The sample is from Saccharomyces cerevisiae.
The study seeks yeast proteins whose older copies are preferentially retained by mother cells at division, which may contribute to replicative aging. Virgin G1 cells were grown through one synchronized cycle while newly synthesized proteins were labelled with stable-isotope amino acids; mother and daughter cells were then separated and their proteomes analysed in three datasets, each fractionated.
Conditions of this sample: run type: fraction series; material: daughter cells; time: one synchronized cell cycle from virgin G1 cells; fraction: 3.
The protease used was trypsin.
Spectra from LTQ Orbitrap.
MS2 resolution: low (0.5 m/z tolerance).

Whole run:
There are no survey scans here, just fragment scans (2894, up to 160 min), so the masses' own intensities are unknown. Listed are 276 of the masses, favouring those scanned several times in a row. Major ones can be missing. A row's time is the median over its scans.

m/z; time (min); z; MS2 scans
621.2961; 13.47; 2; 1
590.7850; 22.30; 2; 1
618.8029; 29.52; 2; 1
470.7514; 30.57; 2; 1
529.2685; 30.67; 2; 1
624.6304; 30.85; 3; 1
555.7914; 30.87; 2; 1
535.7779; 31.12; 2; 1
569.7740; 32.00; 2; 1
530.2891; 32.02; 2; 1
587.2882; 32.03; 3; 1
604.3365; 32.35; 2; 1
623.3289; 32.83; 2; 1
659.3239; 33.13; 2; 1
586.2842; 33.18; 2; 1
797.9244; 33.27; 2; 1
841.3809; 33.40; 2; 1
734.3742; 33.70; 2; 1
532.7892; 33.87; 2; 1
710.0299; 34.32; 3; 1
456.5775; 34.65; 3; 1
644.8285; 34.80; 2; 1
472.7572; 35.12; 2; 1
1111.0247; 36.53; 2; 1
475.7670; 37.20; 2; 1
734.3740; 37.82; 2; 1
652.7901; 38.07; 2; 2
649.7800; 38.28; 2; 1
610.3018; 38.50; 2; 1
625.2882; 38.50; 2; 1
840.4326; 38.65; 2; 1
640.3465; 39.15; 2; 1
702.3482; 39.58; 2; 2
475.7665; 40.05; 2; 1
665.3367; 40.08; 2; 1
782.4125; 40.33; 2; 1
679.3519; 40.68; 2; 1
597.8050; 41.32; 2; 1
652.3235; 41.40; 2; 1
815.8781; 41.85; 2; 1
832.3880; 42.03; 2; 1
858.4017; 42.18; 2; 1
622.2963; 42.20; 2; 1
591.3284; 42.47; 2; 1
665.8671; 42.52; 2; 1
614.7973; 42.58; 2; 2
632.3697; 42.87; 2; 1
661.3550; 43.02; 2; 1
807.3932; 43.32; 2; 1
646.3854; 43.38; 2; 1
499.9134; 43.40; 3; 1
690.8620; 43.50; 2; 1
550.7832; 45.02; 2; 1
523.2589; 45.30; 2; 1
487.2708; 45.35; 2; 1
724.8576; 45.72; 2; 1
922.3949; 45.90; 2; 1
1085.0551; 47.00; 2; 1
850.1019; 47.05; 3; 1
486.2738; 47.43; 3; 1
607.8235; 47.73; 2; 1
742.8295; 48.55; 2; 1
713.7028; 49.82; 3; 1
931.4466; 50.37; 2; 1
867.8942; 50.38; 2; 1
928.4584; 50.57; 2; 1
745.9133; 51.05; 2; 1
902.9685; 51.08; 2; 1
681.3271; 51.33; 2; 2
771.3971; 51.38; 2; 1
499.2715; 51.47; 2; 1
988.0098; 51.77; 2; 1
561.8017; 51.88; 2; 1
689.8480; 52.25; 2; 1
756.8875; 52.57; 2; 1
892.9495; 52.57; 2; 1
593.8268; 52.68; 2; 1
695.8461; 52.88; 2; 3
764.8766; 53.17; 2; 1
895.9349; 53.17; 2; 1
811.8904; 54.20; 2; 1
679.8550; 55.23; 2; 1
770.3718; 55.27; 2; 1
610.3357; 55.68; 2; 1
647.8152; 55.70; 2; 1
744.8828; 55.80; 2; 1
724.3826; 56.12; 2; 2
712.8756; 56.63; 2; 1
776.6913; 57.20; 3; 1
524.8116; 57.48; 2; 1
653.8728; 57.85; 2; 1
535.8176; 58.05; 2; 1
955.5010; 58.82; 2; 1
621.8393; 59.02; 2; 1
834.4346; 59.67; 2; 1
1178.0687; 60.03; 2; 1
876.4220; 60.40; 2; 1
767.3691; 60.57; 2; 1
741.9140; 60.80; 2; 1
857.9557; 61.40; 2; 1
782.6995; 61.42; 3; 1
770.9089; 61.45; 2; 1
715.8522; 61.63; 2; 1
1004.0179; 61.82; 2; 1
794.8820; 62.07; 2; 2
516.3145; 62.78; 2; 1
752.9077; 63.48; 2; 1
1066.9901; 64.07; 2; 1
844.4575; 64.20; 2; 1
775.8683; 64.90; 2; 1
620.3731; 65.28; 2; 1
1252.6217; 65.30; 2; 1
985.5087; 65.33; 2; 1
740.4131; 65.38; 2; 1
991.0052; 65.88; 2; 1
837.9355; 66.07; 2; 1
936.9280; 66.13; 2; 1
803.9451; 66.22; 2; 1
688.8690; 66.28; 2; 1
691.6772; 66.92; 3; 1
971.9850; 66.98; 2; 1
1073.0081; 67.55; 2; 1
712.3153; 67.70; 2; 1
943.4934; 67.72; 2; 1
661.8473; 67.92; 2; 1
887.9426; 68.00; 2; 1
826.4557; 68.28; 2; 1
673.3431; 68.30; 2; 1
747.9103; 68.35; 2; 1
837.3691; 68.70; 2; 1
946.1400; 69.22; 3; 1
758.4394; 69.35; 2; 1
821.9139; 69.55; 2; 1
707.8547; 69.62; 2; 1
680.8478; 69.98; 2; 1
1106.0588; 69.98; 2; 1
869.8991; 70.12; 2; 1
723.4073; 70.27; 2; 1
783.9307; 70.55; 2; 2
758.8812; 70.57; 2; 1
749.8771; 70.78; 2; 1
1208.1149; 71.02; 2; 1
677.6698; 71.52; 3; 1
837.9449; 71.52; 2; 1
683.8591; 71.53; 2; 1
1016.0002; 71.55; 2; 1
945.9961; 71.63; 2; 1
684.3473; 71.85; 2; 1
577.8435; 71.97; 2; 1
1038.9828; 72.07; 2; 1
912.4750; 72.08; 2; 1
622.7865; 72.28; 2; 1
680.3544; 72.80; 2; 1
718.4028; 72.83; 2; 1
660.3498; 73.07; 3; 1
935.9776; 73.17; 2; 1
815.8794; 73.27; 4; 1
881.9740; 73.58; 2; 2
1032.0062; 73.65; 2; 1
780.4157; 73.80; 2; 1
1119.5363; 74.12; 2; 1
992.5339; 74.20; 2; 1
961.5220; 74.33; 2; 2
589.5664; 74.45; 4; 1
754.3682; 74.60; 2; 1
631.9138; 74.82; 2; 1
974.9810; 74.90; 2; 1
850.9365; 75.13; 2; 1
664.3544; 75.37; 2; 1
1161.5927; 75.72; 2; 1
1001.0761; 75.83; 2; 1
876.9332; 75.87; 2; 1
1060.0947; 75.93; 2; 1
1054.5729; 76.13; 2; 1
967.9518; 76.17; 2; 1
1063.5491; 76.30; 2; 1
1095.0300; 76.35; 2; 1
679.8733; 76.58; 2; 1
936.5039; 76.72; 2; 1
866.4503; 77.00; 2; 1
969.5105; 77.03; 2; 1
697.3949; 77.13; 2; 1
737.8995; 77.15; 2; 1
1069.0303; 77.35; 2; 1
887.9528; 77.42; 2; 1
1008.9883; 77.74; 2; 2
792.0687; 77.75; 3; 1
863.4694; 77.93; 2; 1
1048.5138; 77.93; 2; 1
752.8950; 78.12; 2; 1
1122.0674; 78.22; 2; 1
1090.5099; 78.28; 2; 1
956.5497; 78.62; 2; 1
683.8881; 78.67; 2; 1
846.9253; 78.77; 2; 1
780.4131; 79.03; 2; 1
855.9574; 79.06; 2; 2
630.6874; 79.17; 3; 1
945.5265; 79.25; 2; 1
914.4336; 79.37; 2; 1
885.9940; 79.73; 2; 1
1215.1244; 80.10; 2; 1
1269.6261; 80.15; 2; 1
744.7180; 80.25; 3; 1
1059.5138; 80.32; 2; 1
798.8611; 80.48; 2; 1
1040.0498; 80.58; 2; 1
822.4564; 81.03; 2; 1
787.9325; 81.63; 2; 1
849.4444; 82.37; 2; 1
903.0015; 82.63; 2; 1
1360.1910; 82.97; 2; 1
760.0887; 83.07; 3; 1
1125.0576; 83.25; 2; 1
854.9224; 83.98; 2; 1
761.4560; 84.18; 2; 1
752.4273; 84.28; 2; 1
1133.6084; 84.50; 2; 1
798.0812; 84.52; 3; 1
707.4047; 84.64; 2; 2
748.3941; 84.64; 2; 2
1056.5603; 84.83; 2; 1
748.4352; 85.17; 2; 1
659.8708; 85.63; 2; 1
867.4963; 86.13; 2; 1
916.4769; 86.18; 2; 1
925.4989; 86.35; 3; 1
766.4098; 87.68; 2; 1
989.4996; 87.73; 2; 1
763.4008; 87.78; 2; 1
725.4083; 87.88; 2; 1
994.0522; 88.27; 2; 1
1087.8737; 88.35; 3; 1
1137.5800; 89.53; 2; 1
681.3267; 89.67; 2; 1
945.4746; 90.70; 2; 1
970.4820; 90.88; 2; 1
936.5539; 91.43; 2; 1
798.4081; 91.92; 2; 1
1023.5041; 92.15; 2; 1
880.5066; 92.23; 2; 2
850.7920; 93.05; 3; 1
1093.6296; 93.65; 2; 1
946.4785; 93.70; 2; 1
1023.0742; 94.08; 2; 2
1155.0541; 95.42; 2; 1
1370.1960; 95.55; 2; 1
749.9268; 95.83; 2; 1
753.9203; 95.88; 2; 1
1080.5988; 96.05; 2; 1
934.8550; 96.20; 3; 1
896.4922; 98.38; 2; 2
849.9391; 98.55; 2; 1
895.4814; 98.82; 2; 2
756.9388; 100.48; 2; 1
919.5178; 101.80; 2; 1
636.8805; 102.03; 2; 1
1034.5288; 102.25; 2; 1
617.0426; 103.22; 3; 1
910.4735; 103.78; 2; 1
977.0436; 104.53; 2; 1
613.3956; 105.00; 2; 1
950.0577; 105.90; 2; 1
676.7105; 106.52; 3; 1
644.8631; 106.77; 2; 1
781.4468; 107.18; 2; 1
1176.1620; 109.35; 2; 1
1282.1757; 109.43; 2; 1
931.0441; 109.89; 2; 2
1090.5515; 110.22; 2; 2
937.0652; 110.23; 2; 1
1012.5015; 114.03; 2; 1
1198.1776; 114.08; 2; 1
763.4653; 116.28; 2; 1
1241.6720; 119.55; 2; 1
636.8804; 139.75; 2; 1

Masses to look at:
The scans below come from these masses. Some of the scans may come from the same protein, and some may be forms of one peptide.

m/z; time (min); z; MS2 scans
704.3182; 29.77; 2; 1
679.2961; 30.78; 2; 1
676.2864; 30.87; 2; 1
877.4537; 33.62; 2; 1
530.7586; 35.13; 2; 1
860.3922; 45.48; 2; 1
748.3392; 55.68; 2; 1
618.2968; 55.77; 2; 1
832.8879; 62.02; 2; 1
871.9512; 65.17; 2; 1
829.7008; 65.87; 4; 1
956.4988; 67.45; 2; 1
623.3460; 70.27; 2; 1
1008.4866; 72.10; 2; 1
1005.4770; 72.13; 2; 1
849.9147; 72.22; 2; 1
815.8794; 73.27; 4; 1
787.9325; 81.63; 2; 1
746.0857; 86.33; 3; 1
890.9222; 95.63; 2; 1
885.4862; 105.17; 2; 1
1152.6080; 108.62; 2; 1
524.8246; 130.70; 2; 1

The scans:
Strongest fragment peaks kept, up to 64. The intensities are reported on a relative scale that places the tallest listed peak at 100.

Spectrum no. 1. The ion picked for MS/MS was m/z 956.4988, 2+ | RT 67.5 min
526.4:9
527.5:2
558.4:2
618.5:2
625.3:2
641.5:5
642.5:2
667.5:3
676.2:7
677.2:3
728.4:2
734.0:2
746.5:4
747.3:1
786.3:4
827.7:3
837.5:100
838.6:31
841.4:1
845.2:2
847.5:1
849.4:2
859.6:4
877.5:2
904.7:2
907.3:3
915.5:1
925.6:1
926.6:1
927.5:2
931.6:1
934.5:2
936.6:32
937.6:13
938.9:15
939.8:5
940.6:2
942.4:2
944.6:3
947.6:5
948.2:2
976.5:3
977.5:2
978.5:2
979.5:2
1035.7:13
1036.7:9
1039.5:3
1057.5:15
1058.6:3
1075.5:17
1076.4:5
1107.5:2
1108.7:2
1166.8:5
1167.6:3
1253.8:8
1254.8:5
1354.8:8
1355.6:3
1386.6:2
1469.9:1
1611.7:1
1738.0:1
Sequence: LLDTDTSMVVPVDTHIR, very high, 99%
Ions assigned:
mz,ion
526.4,y_4
527.5,y_4 isotope
746.5,b_7
837.5,y_7
838.6,y_7 isotope
859.6,b_8-H2O
877.5,b_8
936.6,y_8
937.6,y_8 isotope
947.6,prec-H2O 2+
976.5,b_9
977.5,b_9 isotope
1035.7,y_9
1036.7,y_9 isotope
1057.5,b_10-H2O
1058.6,b_10-H2O isotope
1075.5,b_10
1076.4,b_10 isotope
1166.8,y_10
1167.6,y_10 isotope
1354.8,y_12
1355.6,y_12 isotope
1386.6,b_13
1738.0,b_16

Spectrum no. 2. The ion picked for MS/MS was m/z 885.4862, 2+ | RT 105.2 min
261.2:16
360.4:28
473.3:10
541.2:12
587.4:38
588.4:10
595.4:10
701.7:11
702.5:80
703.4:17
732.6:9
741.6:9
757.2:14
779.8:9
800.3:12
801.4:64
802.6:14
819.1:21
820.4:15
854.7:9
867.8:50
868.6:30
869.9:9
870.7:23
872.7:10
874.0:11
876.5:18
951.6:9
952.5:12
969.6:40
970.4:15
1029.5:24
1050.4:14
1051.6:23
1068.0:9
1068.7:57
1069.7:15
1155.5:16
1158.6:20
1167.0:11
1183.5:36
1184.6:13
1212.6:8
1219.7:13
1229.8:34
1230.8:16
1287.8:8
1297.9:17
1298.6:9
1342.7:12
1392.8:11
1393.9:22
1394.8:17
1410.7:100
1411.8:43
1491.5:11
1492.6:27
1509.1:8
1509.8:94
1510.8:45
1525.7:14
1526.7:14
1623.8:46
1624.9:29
Sequence: NLSLLAEEVVDNIVNK, very high, 99%
Ions assigned:
mz,ion
261.2,y_2
360.4,y_3
473.3,y_4
541.2,b_5
587.4,y_5
588.4,y_5 isotope
595.4,b_6-NH3
702.5,y_6
703.4,y_6 isotope
741.6,b_7
801.4,y_7
802.6,y_7 isotope
876.5,prec-H2O 2+
951.6,b_9-H2O
952.5,b_9-NH3
969.6,b_9
970.4,b_9 isotope
1029.5,y_9
1051.6,b_10-NH3
1068.7,b_10
1069.7,b_10 isotope
1158.6,y_10
1183.5,b_11
1184.6,b_11 isotope
1212.6,y_11-NH3
1229.8,y_11
1230.8,y_11 isotope
1297.9,b_12
1342.7,y_12
1392.8,b_13-H2O
1393.9,b_13-NH3
1394.8,b_13-NH3 isotope
1410.7,b_13
1411.8,b_13 isotope
1509.8,b_14
1510.8,b_14 isotope
1623.8,b_15
1624.9,b_15 isotope

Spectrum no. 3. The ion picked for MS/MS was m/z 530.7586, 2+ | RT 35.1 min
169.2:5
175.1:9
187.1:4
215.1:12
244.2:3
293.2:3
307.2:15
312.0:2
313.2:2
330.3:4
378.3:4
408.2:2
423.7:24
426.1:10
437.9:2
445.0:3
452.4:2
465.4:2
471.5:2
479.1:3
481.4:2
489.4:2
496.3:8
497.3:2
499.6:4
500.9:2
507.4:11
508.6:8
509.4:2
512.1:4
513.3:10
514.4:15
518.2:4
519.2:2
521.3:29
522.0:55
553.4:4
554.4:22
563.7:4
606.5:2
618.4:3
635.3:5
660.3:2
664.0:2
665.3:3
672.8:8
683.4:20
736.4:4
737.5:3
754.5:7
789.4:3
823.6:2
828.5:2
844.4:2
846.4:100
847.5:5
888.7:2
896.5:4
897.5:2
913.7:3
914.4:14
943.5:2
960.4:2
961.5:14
Sequence: VDYEQLC(cam)K(+6), very high, 99%
Ions assigned:
mz,ion
187.1,a_2
215.1,b_2
378.3,b_3
423.7,y_6 2+
426.1,y_3
507.4,b_4
522.0,prec-H2O 2+
554.4,y_4
618.4,b_5-NH3
635.3,b_5
683.4,y_5
846.4,y_6
847.5,y_6 isotope
943.5,y_7-H2O
961.5,y_7

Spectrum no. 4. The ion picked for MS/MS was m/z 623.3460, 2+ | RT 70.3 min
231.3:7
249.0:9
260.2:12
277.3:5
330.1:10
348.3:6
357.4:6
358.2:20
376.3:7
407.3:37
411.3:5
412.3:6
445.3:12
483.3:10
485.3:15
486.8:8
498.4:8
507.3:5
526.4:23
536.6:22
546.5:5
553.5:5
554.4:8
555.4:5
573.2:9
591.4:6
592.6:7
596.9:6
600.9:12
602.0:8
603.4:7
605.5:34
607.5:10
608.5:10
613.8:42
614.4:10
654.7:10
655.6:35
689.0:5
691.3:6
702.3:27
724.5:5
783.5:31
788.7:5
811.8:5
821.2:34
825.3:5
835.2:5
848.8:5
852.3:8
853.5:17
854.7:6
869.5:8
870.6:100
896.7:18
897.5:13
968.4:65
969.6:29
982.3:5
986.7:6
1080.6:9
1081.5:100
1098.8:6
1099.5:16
Sequence: EFVSQELFIK(+6), very high, 99%
Ions assigned:
mz,ion
249.0,a_2
260.2,b_2-NH3
277.3,b_2
348.3,a_3
358.2,b_3-H2O
376.3,b_3
445.3,b_4-H2O
485.3,y_8 2+
526.4,y_4
591.4,b_5
614.4,prec-H2O 2+
655.6,y_5
702.3,b_6-H2O
783.5,y_6
853.5,y_7-NH3
854.7,y_7-NH3 isotope
870.6,y_7
969.6,y_8
1098.8,y_9-H2O

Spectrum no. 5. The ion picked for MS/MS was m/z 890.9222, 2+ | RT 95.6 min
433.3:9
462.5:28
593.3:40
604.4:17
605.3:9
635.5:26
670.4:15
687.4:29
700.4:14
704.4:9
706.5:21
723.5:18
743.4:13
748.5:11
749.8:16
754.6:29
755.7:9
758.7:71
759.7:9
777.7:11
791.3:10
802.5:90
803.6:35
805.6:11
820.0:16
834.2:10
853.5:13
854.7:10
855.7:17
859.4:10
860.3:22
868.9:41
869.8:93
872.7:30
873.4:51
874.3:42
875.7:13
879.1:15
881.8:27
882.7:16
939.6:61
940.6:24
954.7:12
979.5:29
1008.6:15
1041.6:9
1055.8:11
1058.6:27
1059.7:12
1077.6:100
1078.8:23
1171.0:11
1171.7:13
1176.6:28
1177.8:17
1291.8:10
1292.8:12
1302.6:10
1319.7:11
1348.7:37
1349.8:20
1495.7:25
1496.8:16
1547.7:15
Sequence: NGNFGDVWNAIMEVSK, very high, 99%
Ions assigned:
mz,ion
433.3,b_4
593.3,y_5
605.3,b_6
687.4,b_7-NH3
704.4,b_7
706.5,y_6
748.5,y_13 2+
805.6,y_14 2+
834.2,y_15 2+
1077.6,y_9
1078.8,y_9 isotope
1176.6,y_10
1177.8,y_10 isotope
1291.8,y_11
1302.6,b_12-NH3
1319.7,b_12
1348.7,y_12
1349.8,y_12 isotope
1495.7,y_13
1496.8,y_13 isotope
1547.7,b_14

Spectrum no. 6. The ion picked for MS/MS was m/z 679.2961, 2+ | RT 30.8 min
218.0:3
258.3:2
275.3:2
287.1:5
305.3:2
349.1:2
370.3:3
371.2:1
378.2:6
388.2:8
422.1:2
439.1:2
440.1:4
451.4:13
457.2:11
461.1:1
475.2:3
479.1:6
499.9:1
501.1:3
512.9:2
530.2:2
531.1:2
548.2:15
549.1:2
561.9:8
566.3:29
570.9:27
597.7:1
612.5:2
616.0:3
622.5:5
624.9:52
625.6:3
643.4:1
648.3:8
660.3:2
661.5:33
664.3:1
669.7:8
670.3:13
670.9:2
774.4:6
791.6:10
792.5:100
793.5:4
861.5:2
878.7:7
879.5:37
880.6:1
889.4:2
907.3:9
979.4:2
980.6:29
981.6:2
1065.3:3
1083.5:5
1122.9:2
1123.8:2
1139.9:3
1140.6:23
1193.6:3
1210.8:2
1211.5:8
Sequence: GC(cam)C(cam)TSPEDGLQK(+6), very high, 99%
Ions assigned:
mz,ion
218.0,b_2
378.2,b_3
451.4,y_4
479.1,b_4
548.2,b_5-H2O
549.1,b_5-H2O isotope
566.3,b_5
570.9,y_10 2+
670.3,prec-H2O 2+
792.5,y_7
793.5,y_7 isotope
861.5,y_8-H2O
879.5,y_8
880.6,y_8 isotope
889.4,b_8-H2O
907.3,b_8
980.6,y_9
981.6,y_9 isotope
1140.6,y_10

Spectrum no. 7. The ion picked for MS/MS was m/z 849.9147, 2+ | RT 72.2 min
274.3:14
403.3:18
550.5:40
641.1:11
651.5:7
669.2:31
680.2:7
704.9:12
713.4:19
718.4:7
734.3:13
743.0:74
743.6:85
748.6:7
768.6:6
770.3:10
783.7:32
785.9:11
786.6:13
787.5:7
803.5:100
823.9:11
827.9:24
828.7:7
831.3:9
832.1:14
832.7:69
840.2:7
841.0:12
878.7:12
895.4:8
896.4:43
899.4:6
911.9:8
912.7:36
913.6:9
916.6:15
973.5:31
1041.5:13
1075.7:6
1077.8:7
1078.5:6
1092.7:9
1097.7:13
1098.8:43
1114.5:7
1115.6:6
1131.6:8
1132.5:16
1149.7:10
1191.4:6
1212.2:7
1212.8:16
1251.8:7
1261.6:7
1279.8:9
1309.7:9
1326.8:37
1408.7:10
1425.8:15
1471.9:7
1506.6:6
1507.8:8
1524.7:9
Sequence: WSVNNGEENLFEVR(+6), very high, 99%
Ions assigned:
mz,ion
274.3,b_2
783.7,y_6
787.5,b_7
841.0,prec-H2O 2+
899.4,b_8-NH3
912.7,y_7
913.6,y_7 isotope
916.6,b_8
1098.8,y_9
1212.8,y_10
1309.7,y_11-NH3
1326.8,y_11
1425.8,y_12

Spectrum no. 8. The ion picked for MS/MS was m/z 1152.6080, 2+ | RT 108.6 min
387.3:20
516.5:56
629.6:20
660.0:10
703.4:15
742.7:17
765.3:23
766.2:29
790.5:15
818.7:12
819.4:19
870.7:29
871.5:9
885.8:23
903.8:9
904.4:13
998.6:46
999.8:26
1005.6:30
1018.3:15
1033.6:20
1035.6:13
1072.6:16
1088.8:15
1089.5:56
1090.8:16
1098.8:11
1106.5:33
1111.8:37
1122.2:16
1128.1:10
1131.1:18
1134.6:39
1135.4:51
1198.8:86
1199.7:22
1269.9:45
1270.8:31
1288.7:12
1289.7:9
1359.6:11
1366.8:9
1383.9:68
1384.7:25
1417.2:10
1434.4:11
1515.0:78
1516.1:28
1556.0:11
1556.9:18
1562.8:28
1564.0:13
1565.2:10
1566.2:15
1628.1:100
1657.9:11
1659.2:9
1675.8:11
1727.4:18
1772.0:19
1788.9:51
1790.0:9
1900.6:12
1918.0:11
Sequence: GYDNQVIMNASLQQLIEVLR, very high, 99%
Ions assigned:
mz,ion
387.3,y_3
516.5,y_4
629.6,y_5
742.7,y_6
790.5,b_7
870.7,y_7
904.4,b_8-NH3
998.6,y_8
999.8,y_8 isotope
1018.3,b_9-NH3
1035.6,b_9
1089.5,b_10-NH3
1106.5,b_10
1111.8,y_9
1198.8,y_10
1199.7,y_10 isotope
1269.9,y_11
1270.8,y_11 isotope
1288.7,b_12-H2O
1366.8,y_12-NH3
1383.9,y_12
1384.7,y_12 isotope
1515.0,y_13
1516.1,y_13 isotope
1562.8,b_14
1564.0,b_14 isotope
1628.1,y_14
1657.9,b_15-H2O
1675.8,b_15
1772.0,b_16-NH3
1788.9,b_16
1790.0,b_16 isotope
1918.0,b_17

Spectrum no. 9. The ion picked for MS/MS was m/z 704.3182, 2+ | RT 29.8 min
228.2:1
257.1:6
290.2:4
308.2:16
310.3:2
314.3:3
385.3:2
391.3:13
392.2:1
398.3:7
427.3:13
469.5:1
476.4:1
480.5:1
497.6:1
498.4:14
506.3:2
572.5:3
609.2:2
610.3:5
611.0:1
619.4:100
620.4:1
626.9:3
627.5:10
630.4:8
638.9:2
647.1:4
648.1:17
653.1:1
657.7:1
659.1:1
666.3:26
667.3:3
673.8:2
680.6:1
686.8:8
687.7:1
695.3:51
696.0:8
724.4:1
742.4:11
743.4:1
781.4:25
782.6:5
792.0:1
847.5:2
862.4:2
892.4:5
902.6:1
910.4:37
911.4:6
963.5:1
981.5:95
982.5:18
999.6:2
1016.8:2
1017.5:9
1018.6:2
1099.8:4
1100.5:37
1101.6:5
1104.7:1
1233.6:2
Sequence: unknown

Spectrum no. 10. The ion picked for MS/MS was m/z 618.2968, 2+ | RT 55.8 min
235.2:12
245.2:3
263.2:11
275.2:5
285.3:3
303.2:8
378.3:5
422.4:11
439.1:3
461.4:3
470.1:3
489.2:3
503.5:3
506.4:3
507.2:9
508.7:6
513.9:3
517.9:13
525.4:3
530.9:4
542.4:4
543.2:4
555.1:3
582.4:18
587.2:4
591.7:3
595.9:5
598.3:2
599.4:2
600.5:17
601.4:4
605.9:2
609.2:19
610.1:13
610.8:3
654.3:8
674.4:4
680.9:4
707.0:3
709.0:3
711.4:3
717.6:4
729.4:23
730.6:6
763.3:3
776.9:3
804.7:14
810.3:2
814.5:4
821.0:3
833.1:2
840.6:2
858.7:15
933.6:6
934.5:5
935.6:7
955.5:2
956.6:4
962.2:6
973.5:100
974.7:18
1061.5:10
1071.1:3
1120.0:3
Sequence: YVDEFC(cam)LQR(+6), very high, 99%
Ions assigned:
mz,ion
235.2,a_2
245.2,b_2-H2O
263.2,b_2
378.3,b_3
422.4,y_3
489.2,b_4-H2O
507.2,b_4
582.4,y_4
609.2,prec-H2O 2+
654.3,b_5
729.4,y_5
730.6,y_5 isotope
814.5,b_6
858.7,y_6
955.5,y_7-H2O
956.6,y_7-NH3
973.5,y_7
974.7,y_7 isotope

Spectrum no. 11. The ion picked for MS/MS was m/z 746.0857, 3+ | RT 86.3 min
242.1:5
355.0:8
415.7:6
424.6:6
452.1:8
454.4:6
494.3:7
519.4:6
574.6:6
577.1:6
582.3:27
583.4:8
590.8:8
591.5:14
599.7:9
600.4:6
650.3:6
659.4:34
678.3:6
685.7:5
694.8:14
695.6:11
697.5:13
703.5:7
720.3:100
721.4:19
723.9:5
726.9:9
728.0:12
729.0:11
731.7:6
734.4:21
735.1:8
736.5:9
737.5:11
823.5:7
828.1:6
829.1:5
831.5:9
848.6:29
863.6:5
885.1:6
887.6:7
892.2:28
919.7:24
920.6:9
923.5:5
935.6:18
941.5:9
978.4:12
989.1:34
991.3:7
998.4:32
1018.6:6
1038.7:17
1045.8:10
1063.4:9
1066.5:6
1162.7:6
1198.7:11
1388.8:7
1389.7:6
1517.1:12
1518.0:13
Sequence: none found

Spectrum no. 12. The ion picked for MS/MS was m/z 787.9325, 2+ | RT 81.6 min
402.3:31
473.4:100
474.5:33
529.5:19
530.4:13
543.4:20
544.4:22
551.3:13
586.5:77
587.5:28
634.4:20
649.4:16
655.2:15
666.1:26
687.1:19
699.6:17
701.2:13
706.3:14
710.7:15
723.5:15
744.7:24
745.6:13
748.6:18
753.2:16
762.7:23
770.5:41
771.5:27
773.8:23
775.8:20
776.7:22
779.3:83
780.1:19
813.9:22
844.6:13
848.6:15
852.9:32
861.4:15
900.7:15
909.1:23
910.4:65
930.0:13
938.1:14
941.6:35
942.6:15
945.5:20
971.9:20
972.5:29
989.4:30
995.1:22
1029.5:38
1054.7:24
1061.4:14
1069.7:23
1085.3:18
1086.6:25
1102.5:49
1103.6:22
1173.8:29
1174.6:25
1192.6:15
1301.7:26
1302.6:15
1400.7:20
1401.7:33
Sequence: IDEYLQNIIAQVR, very high, 99%
Ions assigned:
mz,ion
402.3,y_3
473.4,y_4
474.5,y_4 isotope
586.5,y_5
587.5,y_5 isotope
634.4,b_5
699.6,y_6
779.3,prec-H2O 2+
941.6,y_8
942.6,y_8 isotope
972.5,b_8-NH3
1054.7,y_9
1102.5,b_9
1103.6,b_9 isotope
1173.8,b_10
1174.6,b_10 isotope
1301.7,b_11
1302.6,b_11 isotope
1400.7,b_12

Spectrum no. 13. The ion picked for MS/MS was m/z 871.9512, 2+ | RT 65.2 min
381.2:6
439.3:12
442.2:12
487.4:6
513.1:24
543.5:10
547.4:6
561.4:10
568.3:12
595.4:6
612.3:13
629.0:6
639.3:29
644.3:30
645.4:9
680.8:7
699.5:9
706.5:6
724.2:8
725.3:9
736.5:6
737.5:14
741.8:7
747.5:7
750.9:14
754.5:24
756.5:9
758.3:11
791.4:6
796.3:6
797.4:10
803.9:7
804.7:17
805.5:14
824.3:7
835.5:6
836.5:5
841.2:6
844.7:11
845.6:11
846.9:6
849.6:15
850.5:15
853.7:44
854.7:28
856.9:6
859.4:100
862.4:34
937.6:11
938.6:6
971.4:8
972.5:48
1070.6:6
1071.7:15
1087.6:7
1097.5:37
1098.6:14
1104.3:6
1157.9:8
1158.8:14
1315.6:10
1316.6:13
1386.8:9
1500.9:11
Sequence: IENGGNSVITLAEYEK(+6), very high, 99%
Ions assigned:
mz,ion
568.3,b_6-NH3
644.3,a_7
750.9,y_14 2+
754.5,b_8-NH3
758.3,y_6
859.4,y_7
972.5,y_8
1070.6,a_11
1071.7,y_9
1158.8,y_10
1386.8,y_13
1500.9,y_14

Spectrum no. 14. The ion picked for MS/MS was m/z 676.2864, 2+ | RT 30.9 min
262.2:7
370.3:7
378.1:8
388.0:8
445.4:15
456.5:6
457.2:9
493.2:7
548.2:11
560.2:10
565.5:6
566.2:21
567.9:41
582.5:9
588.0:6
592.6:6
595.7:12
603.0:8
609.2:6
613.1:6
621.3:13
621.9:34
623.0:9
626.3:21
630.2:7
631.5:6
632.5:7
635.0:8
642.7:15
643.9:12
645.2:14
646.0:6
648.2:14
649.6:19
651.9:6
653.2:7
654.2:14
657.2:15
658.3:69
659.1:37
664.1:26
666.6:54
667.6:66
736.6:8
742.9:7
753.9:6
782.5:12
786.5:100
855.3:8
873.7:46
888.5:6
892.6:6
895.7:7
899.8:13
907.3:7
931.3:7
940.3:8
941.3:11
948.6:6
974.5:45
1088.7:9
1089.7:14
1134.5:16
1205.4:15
Against scan 6, the neutral mass is about 6.02 Da lighter. The peaks in common include scan 6's b_3, b_5 and b_8. Shifted by that mass: that scan's y_4 to 445.4, y_7 to 786.5, y_8 to 873.7, y_9 to 974.5, y_10 to 1134.5.
Sequence: GC(cam)C(cam)TSPEDGLQK, very high, 99%
Ions assigned:
mz,ion
370.3,y_3-H2O
378.1,b_3
445.4,y_4
548.2,b_5-H2O
560.2,y_5
566.2,b_5
567.9,y_10 2+
645.2,b_6-H2O
646.0,b_6-H2O isotope
667.6,prec-H2O 2+
786.5,y_7
855.3,y_8-H2O
873.7,y_8
907.3,b_8
974.5,y_9
1134.5,y_10
1205.4,b_11

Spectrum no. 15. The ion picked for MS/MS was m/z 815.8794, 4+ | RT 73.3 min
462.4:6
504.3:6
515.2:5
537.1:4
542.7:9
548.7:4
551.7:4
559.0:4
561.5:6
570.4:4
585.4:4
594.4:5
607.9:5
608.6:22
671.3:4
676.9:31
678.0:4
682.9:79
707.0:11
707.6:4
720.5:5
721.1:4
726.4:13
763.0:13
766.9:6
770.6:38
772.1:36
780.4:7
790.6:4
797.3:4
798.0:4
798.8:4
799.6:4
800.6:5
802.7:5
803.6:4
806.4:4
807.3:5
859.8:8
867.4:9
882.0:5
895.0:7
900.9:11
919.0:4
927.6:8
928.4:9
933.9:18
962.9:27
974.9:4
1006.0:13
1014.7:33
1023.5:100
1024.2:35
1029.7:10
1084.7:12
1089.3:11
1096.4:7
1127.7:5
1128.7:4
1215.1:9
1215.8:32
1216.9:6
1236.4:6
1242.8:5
Sequence: no reliable match

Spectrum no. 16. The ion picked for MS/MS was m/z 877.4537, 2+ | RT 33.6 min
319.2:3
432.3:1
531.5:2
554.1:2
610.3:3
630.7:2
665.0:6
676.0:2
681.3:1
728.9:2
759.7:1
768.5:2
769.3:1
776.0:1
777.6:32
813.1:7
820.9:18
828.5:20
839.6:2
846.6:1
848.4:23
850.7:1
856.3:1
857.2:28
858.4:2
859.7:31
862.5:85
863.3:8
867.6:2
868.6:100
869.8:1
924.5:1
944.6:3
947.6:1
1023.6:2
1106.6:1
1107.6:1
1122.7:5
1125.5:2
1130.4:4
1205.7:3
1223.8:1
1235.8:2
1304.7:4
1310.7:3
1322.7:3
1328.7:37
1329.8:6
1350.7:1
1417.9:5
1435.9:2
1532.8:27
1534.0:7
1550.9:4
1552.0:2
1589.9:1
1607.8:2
Sequence: EAPKPTGEANEVVIDGK, very high, 99%
Ions assigned:
mz,ion
319.2,y_3
432.3,y_4
531.5,y_5
665.0,y_13 2+
777.6,y_15 2+
813.1,y_16 2+
868.6,prec-H2O 2+
944.6,y_9
1205.7,b_12-H2O
1304.7,b_13-H2O
1310.7,y_13-H2O
1322.7,b_13
1328.7,y_13
1329.8,y_13 isotope
1435.9,b_14
1532.8,b_15-H2O
1534.0,b_15-H2O isotope
1550.9,b_15
1552.0,b_15 isotope
1607.8,b_16

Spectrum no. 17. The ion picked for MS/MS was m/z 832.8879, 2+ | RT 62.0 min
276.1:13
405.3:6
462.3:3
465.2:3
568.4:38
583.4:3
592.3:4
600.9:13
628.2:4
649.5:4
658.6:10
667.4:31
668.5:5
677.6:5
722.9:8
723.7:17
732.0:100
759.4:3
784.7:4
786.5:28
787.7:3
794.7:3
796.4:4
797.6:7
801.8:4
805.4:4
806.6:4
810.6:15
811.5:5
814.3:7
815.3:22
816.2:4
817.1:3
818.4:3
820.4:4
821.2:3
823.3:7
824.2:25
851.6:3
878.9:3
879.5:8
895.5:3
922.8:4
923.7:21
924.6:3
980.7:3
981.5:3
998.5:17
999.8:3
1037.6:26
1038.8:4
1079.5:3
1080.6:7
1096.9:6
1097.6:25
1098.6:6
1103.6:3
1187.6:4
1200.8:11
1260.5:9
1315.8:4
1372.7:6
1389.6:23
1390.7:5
Sequence: SDFDYNHLVYETR(+6), very high, 99%
Ions assigned:
mz,ion
465.2,b_4
600.9,y_9 2+
658.6,y_10 2+
732.0,y_11 2+
786.5,y_6
787.7,y_6 isotope
824.2,prec-H2O 2+
879.5,b_7
923.7,y_7
924.6,y_7 isotope
1037.6,y_8
1038.8,y_8 isotope
1200.8,y_9
1315.8,y_10

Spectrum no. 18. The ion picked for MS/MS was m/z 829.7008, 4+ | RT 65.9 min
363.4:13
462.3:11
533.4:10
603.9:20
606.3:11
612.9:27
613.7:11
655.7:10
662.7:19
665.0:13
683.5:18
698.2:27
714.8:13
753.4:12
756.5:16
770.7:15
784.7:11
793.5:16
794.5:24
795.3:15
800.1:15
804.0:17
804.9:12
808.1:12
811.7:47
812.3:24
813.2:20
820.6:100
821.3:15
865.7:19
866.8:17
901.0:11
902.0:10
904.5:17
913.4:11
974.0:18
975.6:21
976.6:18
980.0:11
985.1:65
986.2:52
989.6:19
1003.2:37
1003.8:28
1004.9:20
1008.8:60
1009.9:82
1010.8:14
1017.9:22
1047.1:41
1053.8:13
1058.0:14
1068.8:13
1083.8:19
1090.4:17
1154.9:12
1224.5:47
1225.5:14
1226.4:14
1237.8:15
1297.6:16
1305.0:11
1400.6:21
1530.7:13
Sequence: ITSPPLPPRADC(cam)IEESASALKSSLPPVLAGNK, low, 60%
Ions assigned:
mz,ion
662.7,y_13 2+
698.2,y_14 2+ or y_7
811.7,y_17-H2O 2+
820.6,y_17 2+
1053.8,b_20 2+
1530.7,b_14-NH3

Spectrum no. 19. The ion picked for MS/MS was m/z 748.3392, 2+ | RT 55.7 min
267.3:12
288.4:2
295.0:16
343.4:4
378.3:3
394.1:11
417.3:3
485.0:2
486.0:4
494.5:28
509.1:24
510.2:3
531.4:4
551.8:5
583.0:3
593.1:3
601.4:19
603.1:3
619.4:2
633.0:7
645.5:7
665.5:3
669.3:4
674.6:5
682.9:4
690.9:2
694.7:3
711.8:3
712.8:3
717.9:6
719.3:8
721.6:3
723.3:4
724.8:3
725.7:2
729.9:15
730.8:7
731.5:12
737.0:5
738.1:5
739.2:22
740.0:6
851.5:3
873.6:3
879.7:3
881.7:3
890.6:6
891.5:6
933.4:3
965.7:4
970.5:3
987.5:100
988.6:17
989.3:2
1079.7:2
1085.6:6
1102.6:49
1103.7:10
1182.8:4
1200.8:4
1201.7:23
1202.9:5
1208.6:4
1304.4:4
Sequence: MYVDPMNNNEIR, very high, 99%
Ions assigned:
mz,ion
267.3,a_2
288.4,y_2
295.0,b_2
394.1,b_3
417.3,y_3
494.5,y_8 2+
509.1,b_4
510.2,b_4 isotope
531.4,y_4
601.4,y_10 2+
645.5,y_5
719.3,b_6-H2O
739.2,prec-H2O 2+
851.5,b_7
890.6,y_7
970.5,y_8-NH3
987.5,y_8
988.6,y_8 isotope
1079.7,b_9
1085.6,y_9-NH3
1102.6,y_9
1103.7,y_9 isotope
1201.7,y_10
1208.6,b_10

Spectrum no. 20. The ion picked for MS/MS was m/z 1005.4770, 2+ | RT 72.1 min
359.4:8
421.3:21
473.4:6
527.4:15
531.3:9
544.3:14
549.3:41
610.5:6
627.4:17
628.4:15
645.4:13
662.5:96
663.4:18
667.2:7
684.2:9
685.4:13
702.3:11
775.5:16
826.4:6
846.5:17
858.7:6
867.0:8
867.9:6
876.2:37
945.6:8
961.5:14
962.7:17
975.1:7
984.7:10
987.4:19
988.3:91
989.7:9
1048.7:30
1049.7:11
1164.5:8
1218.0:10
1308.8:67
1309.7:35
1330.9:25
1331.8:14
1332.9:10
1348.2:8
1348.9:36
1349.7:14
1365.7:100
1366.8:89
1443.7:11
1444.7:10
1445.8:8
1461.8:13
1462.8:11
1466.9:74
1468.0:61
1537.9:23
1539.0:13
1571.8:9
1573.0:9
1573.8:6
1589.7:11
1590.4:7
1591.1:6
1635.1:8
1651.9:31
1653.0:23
Sequence: C(cam)VVNATGPYSDAILQMDR, very high, 99%
Ions assigned:
mz,ion
359.4,b_3
421.3,y_3
473.4,b_4
527.4,b_5-NH3
531.3,y_4-H2O
544.3,b_5
549.3,y_4
627.4,b_6-H2O
645.4,b_6
662.5,y_5
663.4,y_5 isotope
685.4,b_7-NH3
702.3,b_7
775.5,y_6
826.4,y_15 2+
846.5,y_7
876.2,y_16 2+
945.6,b_9-NH3
961.5,y_8
962.7,b_9
1048.7,y_9
1164.5,b_11
1308.8,y_11
1309.7,y_11 isotope
1330.9,b_13-H2O
1348.9,b_13
1349.7,b_13 isotope
1365.7,y_12
1366.8,y_12 isotope
1443.7,b_14-H2O
1444.7,b_14-H2O isotope
1461.8,b_14
1462.8,b_14 isotope
1466.9,y_13
1468.0,y_13 isotope
1537.9,y_14
1539.0,y_14 isotope
1571.8,b_15-H2O
1573.0,b_15-H2O isotope
1589.7,b_15
1635.1,y_15-NH3
1651.9,y_15
1653.0,y_15 isotope

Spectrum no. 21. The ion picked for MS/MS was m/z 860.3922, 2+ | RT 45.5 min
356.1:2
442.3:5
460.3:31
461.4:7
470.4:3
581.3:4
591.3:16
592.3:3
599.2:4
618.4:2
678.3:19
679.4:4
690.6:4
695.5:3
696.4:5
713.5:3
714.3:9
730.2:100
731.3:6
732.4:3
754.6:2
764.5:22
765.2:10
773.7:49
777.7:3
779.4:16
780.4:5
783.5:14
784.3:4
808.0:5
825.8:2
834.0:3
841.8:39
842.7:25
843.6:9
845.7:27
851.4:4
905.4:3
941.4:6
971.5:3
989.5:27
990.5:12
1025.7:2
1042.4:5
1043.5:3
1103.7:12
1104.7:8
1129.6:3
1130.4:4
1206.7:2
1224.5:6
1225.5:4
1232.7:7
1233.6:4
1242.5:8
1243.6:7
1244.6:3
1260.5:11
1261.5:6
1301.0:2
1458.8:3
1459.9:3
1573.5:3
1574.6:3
Sequence: SSSPEENPITSMPSEK, very high, 99%
Ions assigned:
mz,ion
442.3,y_4-H2O
460.3,y_4
461.4,y_4 isotope
591.3,y_5
592.3,y_5 isotope
599.2,b_6-H2O
678.3,y_6
679.4,y_6 isotope
714.3,b_7-NH3
730.2,y_13 2+
731.3,b_7
732.4,b_7 isotope
764.5,y_14-H2O 2+
773.7,y_14 2+
779.4,y_7
780.4,y_7 isotope
851.4,prec-H2O 2+
941.4,b_9
971.5,y_9-H2O
989.5,y_9
990.5,y_9 isotope
1042.4,b_10
1043.5,b_10 isotope
1103.7,y_10
1104.7,y_10 isotope
1129.6,b_11
1242.5,b_12-H2O
1260.5,b_12
1261.5,b_12 isotope
1458.8,y_13
1459.9,y_13 isotope
1573.5,b_15
1574.6,b_15 isotope

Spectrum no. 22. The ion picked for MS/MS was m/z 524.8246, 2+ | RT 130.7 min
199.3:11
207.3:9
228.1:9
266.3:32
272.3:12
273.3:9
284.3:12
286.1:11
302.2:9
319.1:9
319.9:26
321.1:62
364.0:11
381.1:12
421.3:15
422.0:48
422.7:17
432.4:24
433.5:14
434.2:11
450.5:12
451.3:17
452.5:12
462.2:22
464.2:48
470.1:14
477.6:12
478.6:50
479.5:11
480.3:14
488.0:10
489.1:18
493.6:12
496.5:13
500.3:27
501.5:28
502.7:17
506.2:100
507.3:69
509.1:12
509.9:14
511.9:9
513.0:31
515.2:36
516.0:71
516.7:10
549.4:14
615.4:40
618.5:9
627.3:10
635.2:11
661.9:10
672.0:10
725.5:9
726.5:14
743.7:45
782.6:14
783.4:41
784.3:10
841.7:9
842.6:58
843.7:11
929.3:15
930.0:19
Sequence: unassigned

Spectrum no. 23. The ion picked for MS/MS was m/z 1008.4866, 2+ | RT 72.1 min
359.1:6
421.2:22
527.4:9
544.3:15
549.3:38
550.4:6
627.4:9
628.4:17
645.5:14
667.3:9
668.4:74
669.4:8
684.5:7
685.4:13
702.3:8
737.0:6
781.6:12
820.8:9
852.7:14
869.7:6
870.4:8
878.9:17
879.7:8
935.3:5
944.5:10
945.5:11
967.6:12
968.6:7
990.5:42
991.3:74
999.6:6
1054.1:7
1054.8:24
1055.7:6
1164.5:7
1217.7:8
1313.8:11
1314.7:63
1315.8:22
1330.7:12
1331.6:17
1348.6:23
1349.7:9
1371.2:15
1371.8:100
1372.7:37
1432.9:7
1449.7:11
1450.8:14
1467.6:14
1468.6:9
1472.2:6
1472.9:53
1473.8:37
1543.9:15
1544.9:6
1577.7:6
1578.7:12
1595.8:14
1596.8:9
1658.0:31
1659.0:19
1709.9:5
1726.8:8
Relative to scan 20, the neutral mass is about 6.02 Da heavier. The peaks in common include scan 20's b_3, b_5, b_6, b_7, b_11 and b_13. Shifted by that mass: that scan's y_5 to 668.4, y_7 to 852.7, y_8 to 967.6, y_9 to 1054.8, y_11 to 1314.7.
Sequence: C(cam)VVNATGPYSDAILQMDR(+6), very high, 99%
Ions assigned:
mz,ion
359.1,b_3
527.4,b_5-NH3
544.3,b_5
627.4,b_6-H2O
628.4,b_6-NH3
645.5,b_6
668.4,y_5
669.4,y_5 isotope
684.5,b_7-H2O
685.4,b_7-NH3
702.3,b_7
737.0,y_13 2+
781.6,y_6 or b_8-H2O
852.7,y_7
878.9,y_16 2+
944.5,b_9-H2O
945.5,b_9-NH3
967.6,y_8
968.6,y_8 isotope
999.6,prec-H2O 2+
1054.8,y_9
1055.7,y_9 isotope
1164.5,b_11
1217.7,y_10
1314.7,y_11
1315.8,y_11 isotope
1330.7,b_13-H2O
1348.6,b_13
1349.7,b_13 isotope
1371.8,y_12
1372.7,y_12 isotope
1472.9,y_13
1473.8,y_13 isotope
1543.9,y_14
1544.9,y_14 isotope
1658.0,y_15
1659.0,y_15 isotope

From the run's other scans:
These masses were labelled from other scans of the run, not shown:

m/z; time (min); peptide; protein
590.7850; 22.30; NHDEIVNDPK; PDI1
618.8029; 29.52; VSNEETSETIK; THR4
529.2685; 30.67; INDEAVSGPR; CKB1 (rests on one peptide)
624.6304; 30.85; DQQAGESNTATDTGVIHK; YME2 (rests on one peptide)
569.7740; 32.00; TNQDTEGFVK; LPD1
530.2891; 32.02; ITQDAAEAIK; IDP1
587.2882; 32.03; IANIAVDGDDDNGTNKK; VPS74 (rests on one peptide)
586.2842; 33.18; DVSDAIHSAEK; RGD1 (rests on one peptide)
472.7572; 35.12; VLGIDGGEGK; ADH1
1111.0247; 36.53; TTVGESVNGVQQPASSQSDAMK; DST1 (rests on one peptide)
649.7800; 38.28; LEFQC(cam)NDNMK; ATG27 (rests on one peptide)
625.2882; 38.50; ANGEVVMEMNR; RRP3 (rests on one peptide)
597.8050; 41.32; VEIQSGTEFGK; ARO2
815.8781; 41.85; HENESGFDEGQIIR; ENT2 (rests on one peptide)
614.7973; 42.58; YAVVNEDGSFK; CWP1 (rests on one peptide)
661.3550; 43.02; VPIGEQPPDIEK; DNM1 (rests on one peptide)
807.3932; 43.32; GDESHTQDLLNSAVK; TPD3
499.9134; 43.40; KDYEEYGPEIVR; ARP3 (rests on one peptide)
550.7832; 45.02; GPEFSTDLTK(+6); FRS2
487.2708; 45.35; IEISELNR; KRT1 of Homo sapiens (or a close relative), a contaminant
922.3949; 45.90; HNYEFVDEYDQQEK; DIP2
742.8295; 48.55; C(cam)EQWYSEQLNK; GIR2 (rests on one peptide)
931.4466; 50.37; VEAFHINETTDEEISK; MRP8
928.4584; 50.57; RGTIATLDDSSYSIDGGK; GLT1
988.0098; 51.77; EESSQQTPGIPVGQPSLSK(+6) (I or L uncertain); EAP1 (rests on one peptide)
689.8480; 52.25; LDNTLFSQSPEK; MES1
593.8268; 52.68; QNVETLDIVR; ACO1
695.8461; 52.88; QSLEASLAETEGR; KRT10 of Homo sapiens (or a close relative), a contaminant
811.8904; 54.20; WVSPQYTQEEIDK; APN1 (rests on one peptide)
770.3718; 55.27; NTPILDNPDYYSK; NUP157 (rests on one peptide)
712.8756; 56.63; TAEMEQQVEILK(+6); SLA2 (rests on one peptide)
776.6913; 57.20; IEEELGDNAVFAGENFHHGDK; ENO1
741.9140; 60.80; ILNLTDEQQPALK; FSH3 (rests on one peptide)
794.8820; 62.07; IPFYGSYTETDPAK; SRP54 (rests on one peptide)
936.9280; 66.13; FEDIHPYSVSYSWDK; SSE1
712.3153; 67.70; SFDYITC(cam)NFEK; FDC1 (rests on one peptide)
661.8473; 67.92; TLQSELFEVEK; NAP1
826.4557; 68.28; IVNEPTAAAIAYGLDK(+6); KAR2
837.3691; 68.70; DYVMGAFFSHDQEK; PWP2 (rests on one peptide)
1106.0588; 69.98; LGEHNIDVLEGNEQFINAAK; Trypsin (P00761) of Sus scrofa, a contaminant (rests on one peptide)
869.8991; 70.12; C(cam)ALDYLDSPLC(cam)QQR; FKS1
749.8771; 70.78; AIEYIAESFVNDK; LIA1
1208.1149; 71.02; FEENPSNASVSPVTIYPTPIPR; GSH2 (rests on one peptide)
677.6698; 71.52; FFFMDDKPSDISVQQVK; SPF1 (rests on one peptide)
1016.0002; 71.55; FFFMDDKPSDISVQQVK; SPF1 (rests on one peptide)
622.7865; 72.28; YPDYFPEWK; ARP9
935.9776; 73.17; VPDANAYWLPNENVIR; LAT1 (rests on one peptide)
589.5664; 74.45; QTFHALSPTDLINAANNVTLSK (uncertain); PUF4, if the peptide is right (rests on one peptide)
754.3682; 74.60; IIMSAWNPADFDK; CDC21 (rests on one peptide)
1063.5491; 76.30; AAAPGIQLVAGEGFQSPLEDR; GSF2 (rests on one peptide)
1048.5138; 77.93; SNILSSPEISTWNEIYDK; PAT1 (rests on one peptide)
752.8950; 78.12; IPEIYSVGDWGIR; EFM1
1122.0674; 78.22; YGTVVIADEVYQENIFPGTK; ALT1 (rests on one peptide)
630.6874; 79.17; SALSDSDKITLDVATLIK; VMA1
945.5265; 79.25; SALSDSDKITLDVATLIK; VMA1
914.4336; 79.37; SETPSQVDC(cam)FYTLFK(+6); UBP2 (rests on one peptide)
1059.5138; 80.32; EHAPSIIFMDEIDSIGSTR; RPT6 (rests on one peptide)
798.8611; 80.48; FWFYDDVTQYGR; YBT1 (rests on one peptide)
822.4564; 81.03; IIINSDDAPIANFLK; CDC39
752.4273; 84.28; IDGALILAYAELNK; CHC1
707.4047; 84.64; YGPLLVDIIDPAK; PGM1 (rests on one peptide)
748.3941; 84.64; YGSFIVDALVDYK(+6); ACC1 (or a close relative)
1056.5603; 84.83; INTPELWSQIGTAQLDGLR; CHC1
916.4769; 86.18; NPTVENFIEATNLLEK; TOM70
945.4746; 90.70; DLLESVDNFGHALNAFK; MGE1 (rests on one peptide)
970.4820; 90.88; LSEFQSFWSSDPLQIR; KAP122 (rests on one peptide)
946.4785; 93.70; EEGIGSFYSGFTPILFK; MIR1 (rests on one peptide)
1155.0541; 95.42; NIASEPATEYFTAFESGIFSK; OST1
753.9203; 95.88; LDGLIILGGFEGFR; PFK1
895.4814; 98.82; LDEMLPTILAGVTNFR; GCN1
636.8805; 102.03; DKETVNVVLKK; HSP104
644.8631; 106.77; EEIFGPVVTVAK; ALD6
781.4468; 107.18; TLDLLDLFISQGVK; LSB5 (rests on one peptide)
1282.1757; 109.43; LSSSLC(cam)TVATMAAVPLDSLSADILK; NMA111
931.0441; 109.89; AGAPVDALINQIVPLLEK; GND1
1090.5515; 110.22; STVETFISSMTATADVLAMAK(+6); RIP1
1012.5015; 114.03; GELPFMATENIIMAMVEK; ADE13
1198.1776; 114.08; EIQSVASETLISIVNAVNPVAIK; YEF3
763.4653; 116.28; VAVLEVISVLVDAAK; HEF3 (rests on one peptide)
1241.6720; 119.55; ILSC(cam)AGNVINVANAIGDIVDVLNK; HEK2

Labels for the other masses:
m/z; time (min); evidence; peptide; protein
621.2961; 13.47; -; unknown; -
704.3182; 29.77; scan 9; unknown; -
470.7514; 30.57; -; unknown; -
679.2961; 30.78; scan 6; GC(cam)C(cam)TSPEDGLQK(+6); ACC1
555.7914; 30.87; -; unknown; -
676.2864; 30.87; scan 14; GC(cam)C(cam)TSPEDGLQK; ACC1
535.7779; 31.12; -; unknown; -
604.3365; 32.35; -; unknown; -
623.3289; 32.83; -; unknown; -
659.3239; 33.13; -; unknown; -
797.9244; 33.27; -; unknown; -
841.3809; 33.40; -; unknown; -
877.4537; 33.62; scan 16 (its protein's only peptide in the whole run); EAPKPTGEANEVVIDGK; TIF4632 (rests on one peptide)
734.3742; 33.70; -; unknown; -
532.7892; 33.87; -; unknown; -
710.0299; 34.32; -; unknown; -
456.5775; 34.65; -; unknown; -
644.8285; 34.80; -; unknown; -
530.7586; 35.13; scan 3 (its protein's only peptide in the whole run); VDYEQLC(cam)K(+6); PCM1 (rests on one peptide)
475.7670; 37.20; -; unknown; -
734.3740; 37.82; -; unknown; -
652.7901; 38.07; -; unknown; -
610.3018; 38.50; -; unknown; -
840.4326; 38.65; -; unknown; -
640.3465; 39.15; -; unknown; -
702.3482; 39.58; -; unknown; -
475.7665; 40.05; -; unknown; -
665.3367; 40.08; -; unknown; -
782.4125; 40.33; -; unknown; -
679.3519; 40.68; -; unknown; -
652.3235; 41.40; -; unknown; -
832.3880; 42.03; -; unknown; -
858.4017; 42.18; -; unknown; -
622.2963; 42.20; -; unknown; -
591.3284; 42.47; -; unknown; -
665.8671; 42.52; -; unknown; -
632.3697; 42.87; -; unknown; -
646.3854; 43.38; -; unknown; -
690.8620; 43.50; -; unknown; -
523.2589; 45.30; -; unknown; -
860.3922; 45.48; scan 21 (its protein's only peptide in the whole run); SSSPEENPITSMPSEK; BOI2 (rests on one peptide)
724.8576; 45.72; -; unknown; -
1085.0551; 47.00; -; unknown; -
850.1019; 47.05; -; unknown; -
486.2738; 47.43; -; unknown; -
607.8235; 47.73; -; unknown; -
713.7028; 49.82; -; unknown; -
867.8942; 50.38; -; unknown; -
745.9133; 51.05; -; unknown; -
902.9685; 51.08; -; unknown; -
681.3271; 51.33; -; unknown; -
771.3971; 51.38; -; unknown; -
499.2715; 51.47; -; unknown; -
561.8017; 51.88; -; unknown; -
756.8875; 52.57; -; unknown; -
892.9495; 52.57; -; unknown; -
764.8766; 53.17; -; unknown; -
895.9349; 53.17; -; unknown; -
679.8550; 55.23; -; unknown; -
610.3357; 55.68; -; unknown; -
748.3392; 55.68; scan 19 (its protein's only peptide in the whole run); MYVDPMNNNEIR; TPK3 (rests on one peptide)
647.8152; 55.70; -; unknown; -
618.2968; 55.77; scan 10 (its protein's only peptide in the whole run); YVDEFC(cam)LQR(+6); YOL098C (rests on one peptide)
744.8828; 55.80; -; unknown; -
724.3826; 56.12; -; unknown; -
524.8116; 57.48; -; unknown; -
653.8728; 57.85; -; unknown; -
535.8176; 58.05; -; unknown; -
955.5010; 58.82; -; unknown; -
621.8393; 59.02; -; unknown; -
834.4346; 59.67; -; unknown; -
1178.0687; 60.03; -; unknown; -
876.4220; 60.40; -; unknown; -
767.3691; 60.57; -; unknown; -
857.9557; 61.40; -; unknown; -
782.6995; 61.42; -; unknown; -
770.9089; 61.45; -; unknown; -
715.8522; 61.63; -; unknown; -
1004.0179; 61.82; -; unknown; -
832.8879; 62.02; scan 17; SDFDYNHLVYETR(+6); IKI3
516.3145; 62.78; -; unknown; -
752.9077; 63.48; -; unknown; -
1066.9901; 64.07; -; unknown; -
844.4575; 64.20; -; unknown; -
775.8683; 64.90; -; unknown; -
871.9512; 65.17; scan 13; IENGGNSVITLAEYEK(+6); SRP68
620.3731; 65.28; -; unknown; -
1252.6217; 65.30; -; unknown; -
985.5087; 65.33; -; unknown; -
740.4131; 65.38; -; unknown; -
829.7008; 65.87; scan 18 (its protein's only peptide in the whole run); ITSPPLPPRADC(cam)IEESASALKSSLPPVLAGNK (uncertain); GYL1, if the peptide is right (rests on one peptide)
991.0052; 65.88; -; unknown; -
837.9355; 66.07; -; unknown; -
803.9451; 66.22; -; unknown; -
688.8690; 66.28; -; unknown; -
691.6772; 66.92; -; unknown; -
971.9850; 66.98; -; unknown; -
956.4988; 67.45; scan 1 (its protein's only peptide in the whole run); LLDTDTSMVVPVDTHIR; COX2 (rests on one peptide)
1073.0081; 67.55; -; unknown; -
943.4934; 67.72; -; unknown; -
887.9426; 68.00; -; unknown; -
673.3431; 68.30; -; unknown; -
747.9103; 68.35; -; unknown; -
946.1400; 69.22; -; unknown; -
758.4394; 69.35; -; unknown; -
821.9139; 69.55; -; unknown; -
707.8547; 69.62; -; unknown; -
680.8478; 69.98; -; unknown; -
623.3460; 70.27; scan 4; EFVSQELFIK(+6); GCN1
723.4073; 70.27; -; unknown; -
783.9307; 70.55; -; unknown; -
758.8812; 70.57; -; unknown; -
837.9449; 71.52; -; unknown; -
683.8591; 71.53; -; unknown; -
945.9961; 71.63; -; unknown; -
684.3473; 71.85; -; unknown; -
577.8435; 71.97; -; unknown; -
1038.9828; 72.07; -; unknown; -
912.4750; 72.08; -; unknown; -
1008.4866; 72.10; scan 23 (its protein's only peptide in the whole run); C(cam)VVNATGPYSDAILQMDR(+6); GUT2 (rests on one peptide)
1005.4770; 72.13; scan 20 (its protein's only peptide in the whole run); C(cam)VVNATGPYSDAILQMDR; GUT2 (rests on one peptide)
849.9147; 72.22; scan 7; WSVNNGEENLFEVR(+6); RPA135
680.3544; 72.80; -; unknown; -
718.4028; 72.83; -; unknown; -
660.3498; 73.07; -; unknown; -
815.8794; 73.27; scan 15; unknown; -
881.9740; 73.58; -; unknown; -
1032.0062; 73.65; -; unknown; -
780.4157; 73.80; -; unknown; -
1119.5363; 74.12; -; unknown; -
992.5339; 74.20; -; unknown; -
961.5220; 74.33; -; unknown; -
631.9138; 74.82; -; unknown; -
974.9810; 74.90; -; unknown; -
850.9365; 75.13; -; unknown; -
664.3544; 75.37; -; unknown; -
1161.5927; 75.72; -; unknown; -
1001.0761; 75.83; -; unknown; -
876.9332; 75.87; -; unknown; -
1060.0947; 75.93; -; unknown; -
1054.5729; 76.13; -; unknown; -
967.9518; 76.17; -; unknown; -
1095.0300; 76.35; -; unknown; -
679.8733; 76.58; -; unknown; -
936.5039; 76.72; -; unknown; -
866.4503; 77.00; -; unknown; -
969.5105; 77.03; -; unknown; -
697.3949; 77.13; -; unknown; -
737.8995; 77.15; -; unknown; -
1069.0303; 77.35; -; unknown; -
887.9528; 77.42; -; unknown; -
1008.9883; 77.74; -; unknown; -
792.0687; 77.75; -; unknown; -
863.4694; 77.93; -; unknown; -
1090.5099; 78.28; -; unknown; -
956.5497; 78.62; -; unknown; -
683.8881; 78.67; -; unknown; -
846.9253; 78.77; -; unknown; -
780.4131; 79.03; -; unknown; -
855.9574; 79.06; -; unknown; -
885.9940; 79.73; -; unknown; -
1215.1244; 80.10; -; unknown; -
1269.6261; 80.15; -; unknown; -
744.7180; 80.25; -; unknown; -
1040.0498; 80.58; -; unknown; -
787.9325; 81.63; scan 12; IDEYLQNIIAQVR; RPA135
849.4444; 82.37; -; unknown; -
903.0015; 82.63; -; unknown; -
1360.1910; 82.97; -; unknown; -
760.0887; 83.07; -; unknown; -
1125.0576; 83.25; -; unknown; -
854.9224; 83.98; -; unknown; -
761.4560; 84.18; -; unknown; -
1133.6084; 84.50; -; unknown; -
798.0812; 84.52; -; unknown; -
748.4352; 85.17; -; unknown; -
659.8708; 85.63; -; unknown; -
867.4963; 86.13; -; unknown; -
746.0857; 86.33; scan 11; unknown; -
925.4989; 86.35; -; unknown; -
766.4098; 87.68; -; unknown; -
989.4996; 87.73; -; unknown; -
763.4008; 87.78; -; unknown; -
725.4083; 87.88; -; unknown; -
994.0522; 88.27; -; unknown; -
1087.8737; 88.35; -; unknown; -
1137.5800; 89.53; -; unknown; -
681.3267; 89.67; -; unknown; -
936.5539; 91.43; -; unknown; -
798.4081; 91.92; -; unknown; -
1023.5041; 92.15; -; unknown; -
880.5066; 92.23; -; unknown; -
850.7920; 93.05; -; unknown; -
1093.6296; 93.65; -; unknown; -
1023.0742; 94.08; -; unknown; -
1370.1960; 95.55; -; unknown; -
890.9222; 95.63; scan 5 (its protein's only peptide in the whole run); NGNFGDVWNAIMEVSK; YHR045W (rests on one peptide)
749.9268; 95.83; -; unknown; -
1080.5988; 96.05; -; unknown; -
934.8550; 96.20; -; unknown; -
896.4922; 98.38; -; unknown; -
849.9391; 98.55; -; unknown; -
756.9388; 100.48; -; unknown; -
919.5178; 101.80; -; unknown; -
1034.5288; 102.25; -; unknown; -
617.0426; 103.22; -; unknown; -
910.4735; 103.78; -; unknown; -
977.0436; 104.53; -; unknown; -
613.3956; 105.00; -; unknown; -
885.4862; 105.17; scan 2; NLSLLAEEVVDNIVNK; SRP68
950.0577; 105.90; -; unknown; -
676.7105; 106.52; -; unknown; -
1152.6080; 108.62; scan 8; GYDNQVIMNASLQQLIEVLR; ACC1
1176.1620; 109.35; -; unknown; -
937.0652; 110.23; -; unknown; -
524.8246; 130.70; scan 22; unknown; -
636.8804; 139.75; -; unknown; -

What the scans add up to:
- Scans 2 and 13: 2 peptides of Signal recognition particle subunit SRP68 (SRP68, P38687). These scans cover residues 182-197 and 479-494 of its 599 residues.
- Scans 6, 8 and 14: 2 peptides of Acetyl-CoA carboxylase (ACC1, Q00955). These scans cover residues 230-241 and 815-834 of its 2233 residues.
- Scans 7 and 12: 2 peptides of DNA-directed RNA polymerase I subunit RPA135 (RPA135, P22138). These scans cover residues 143-156 and 417-429 of its 1203 residues.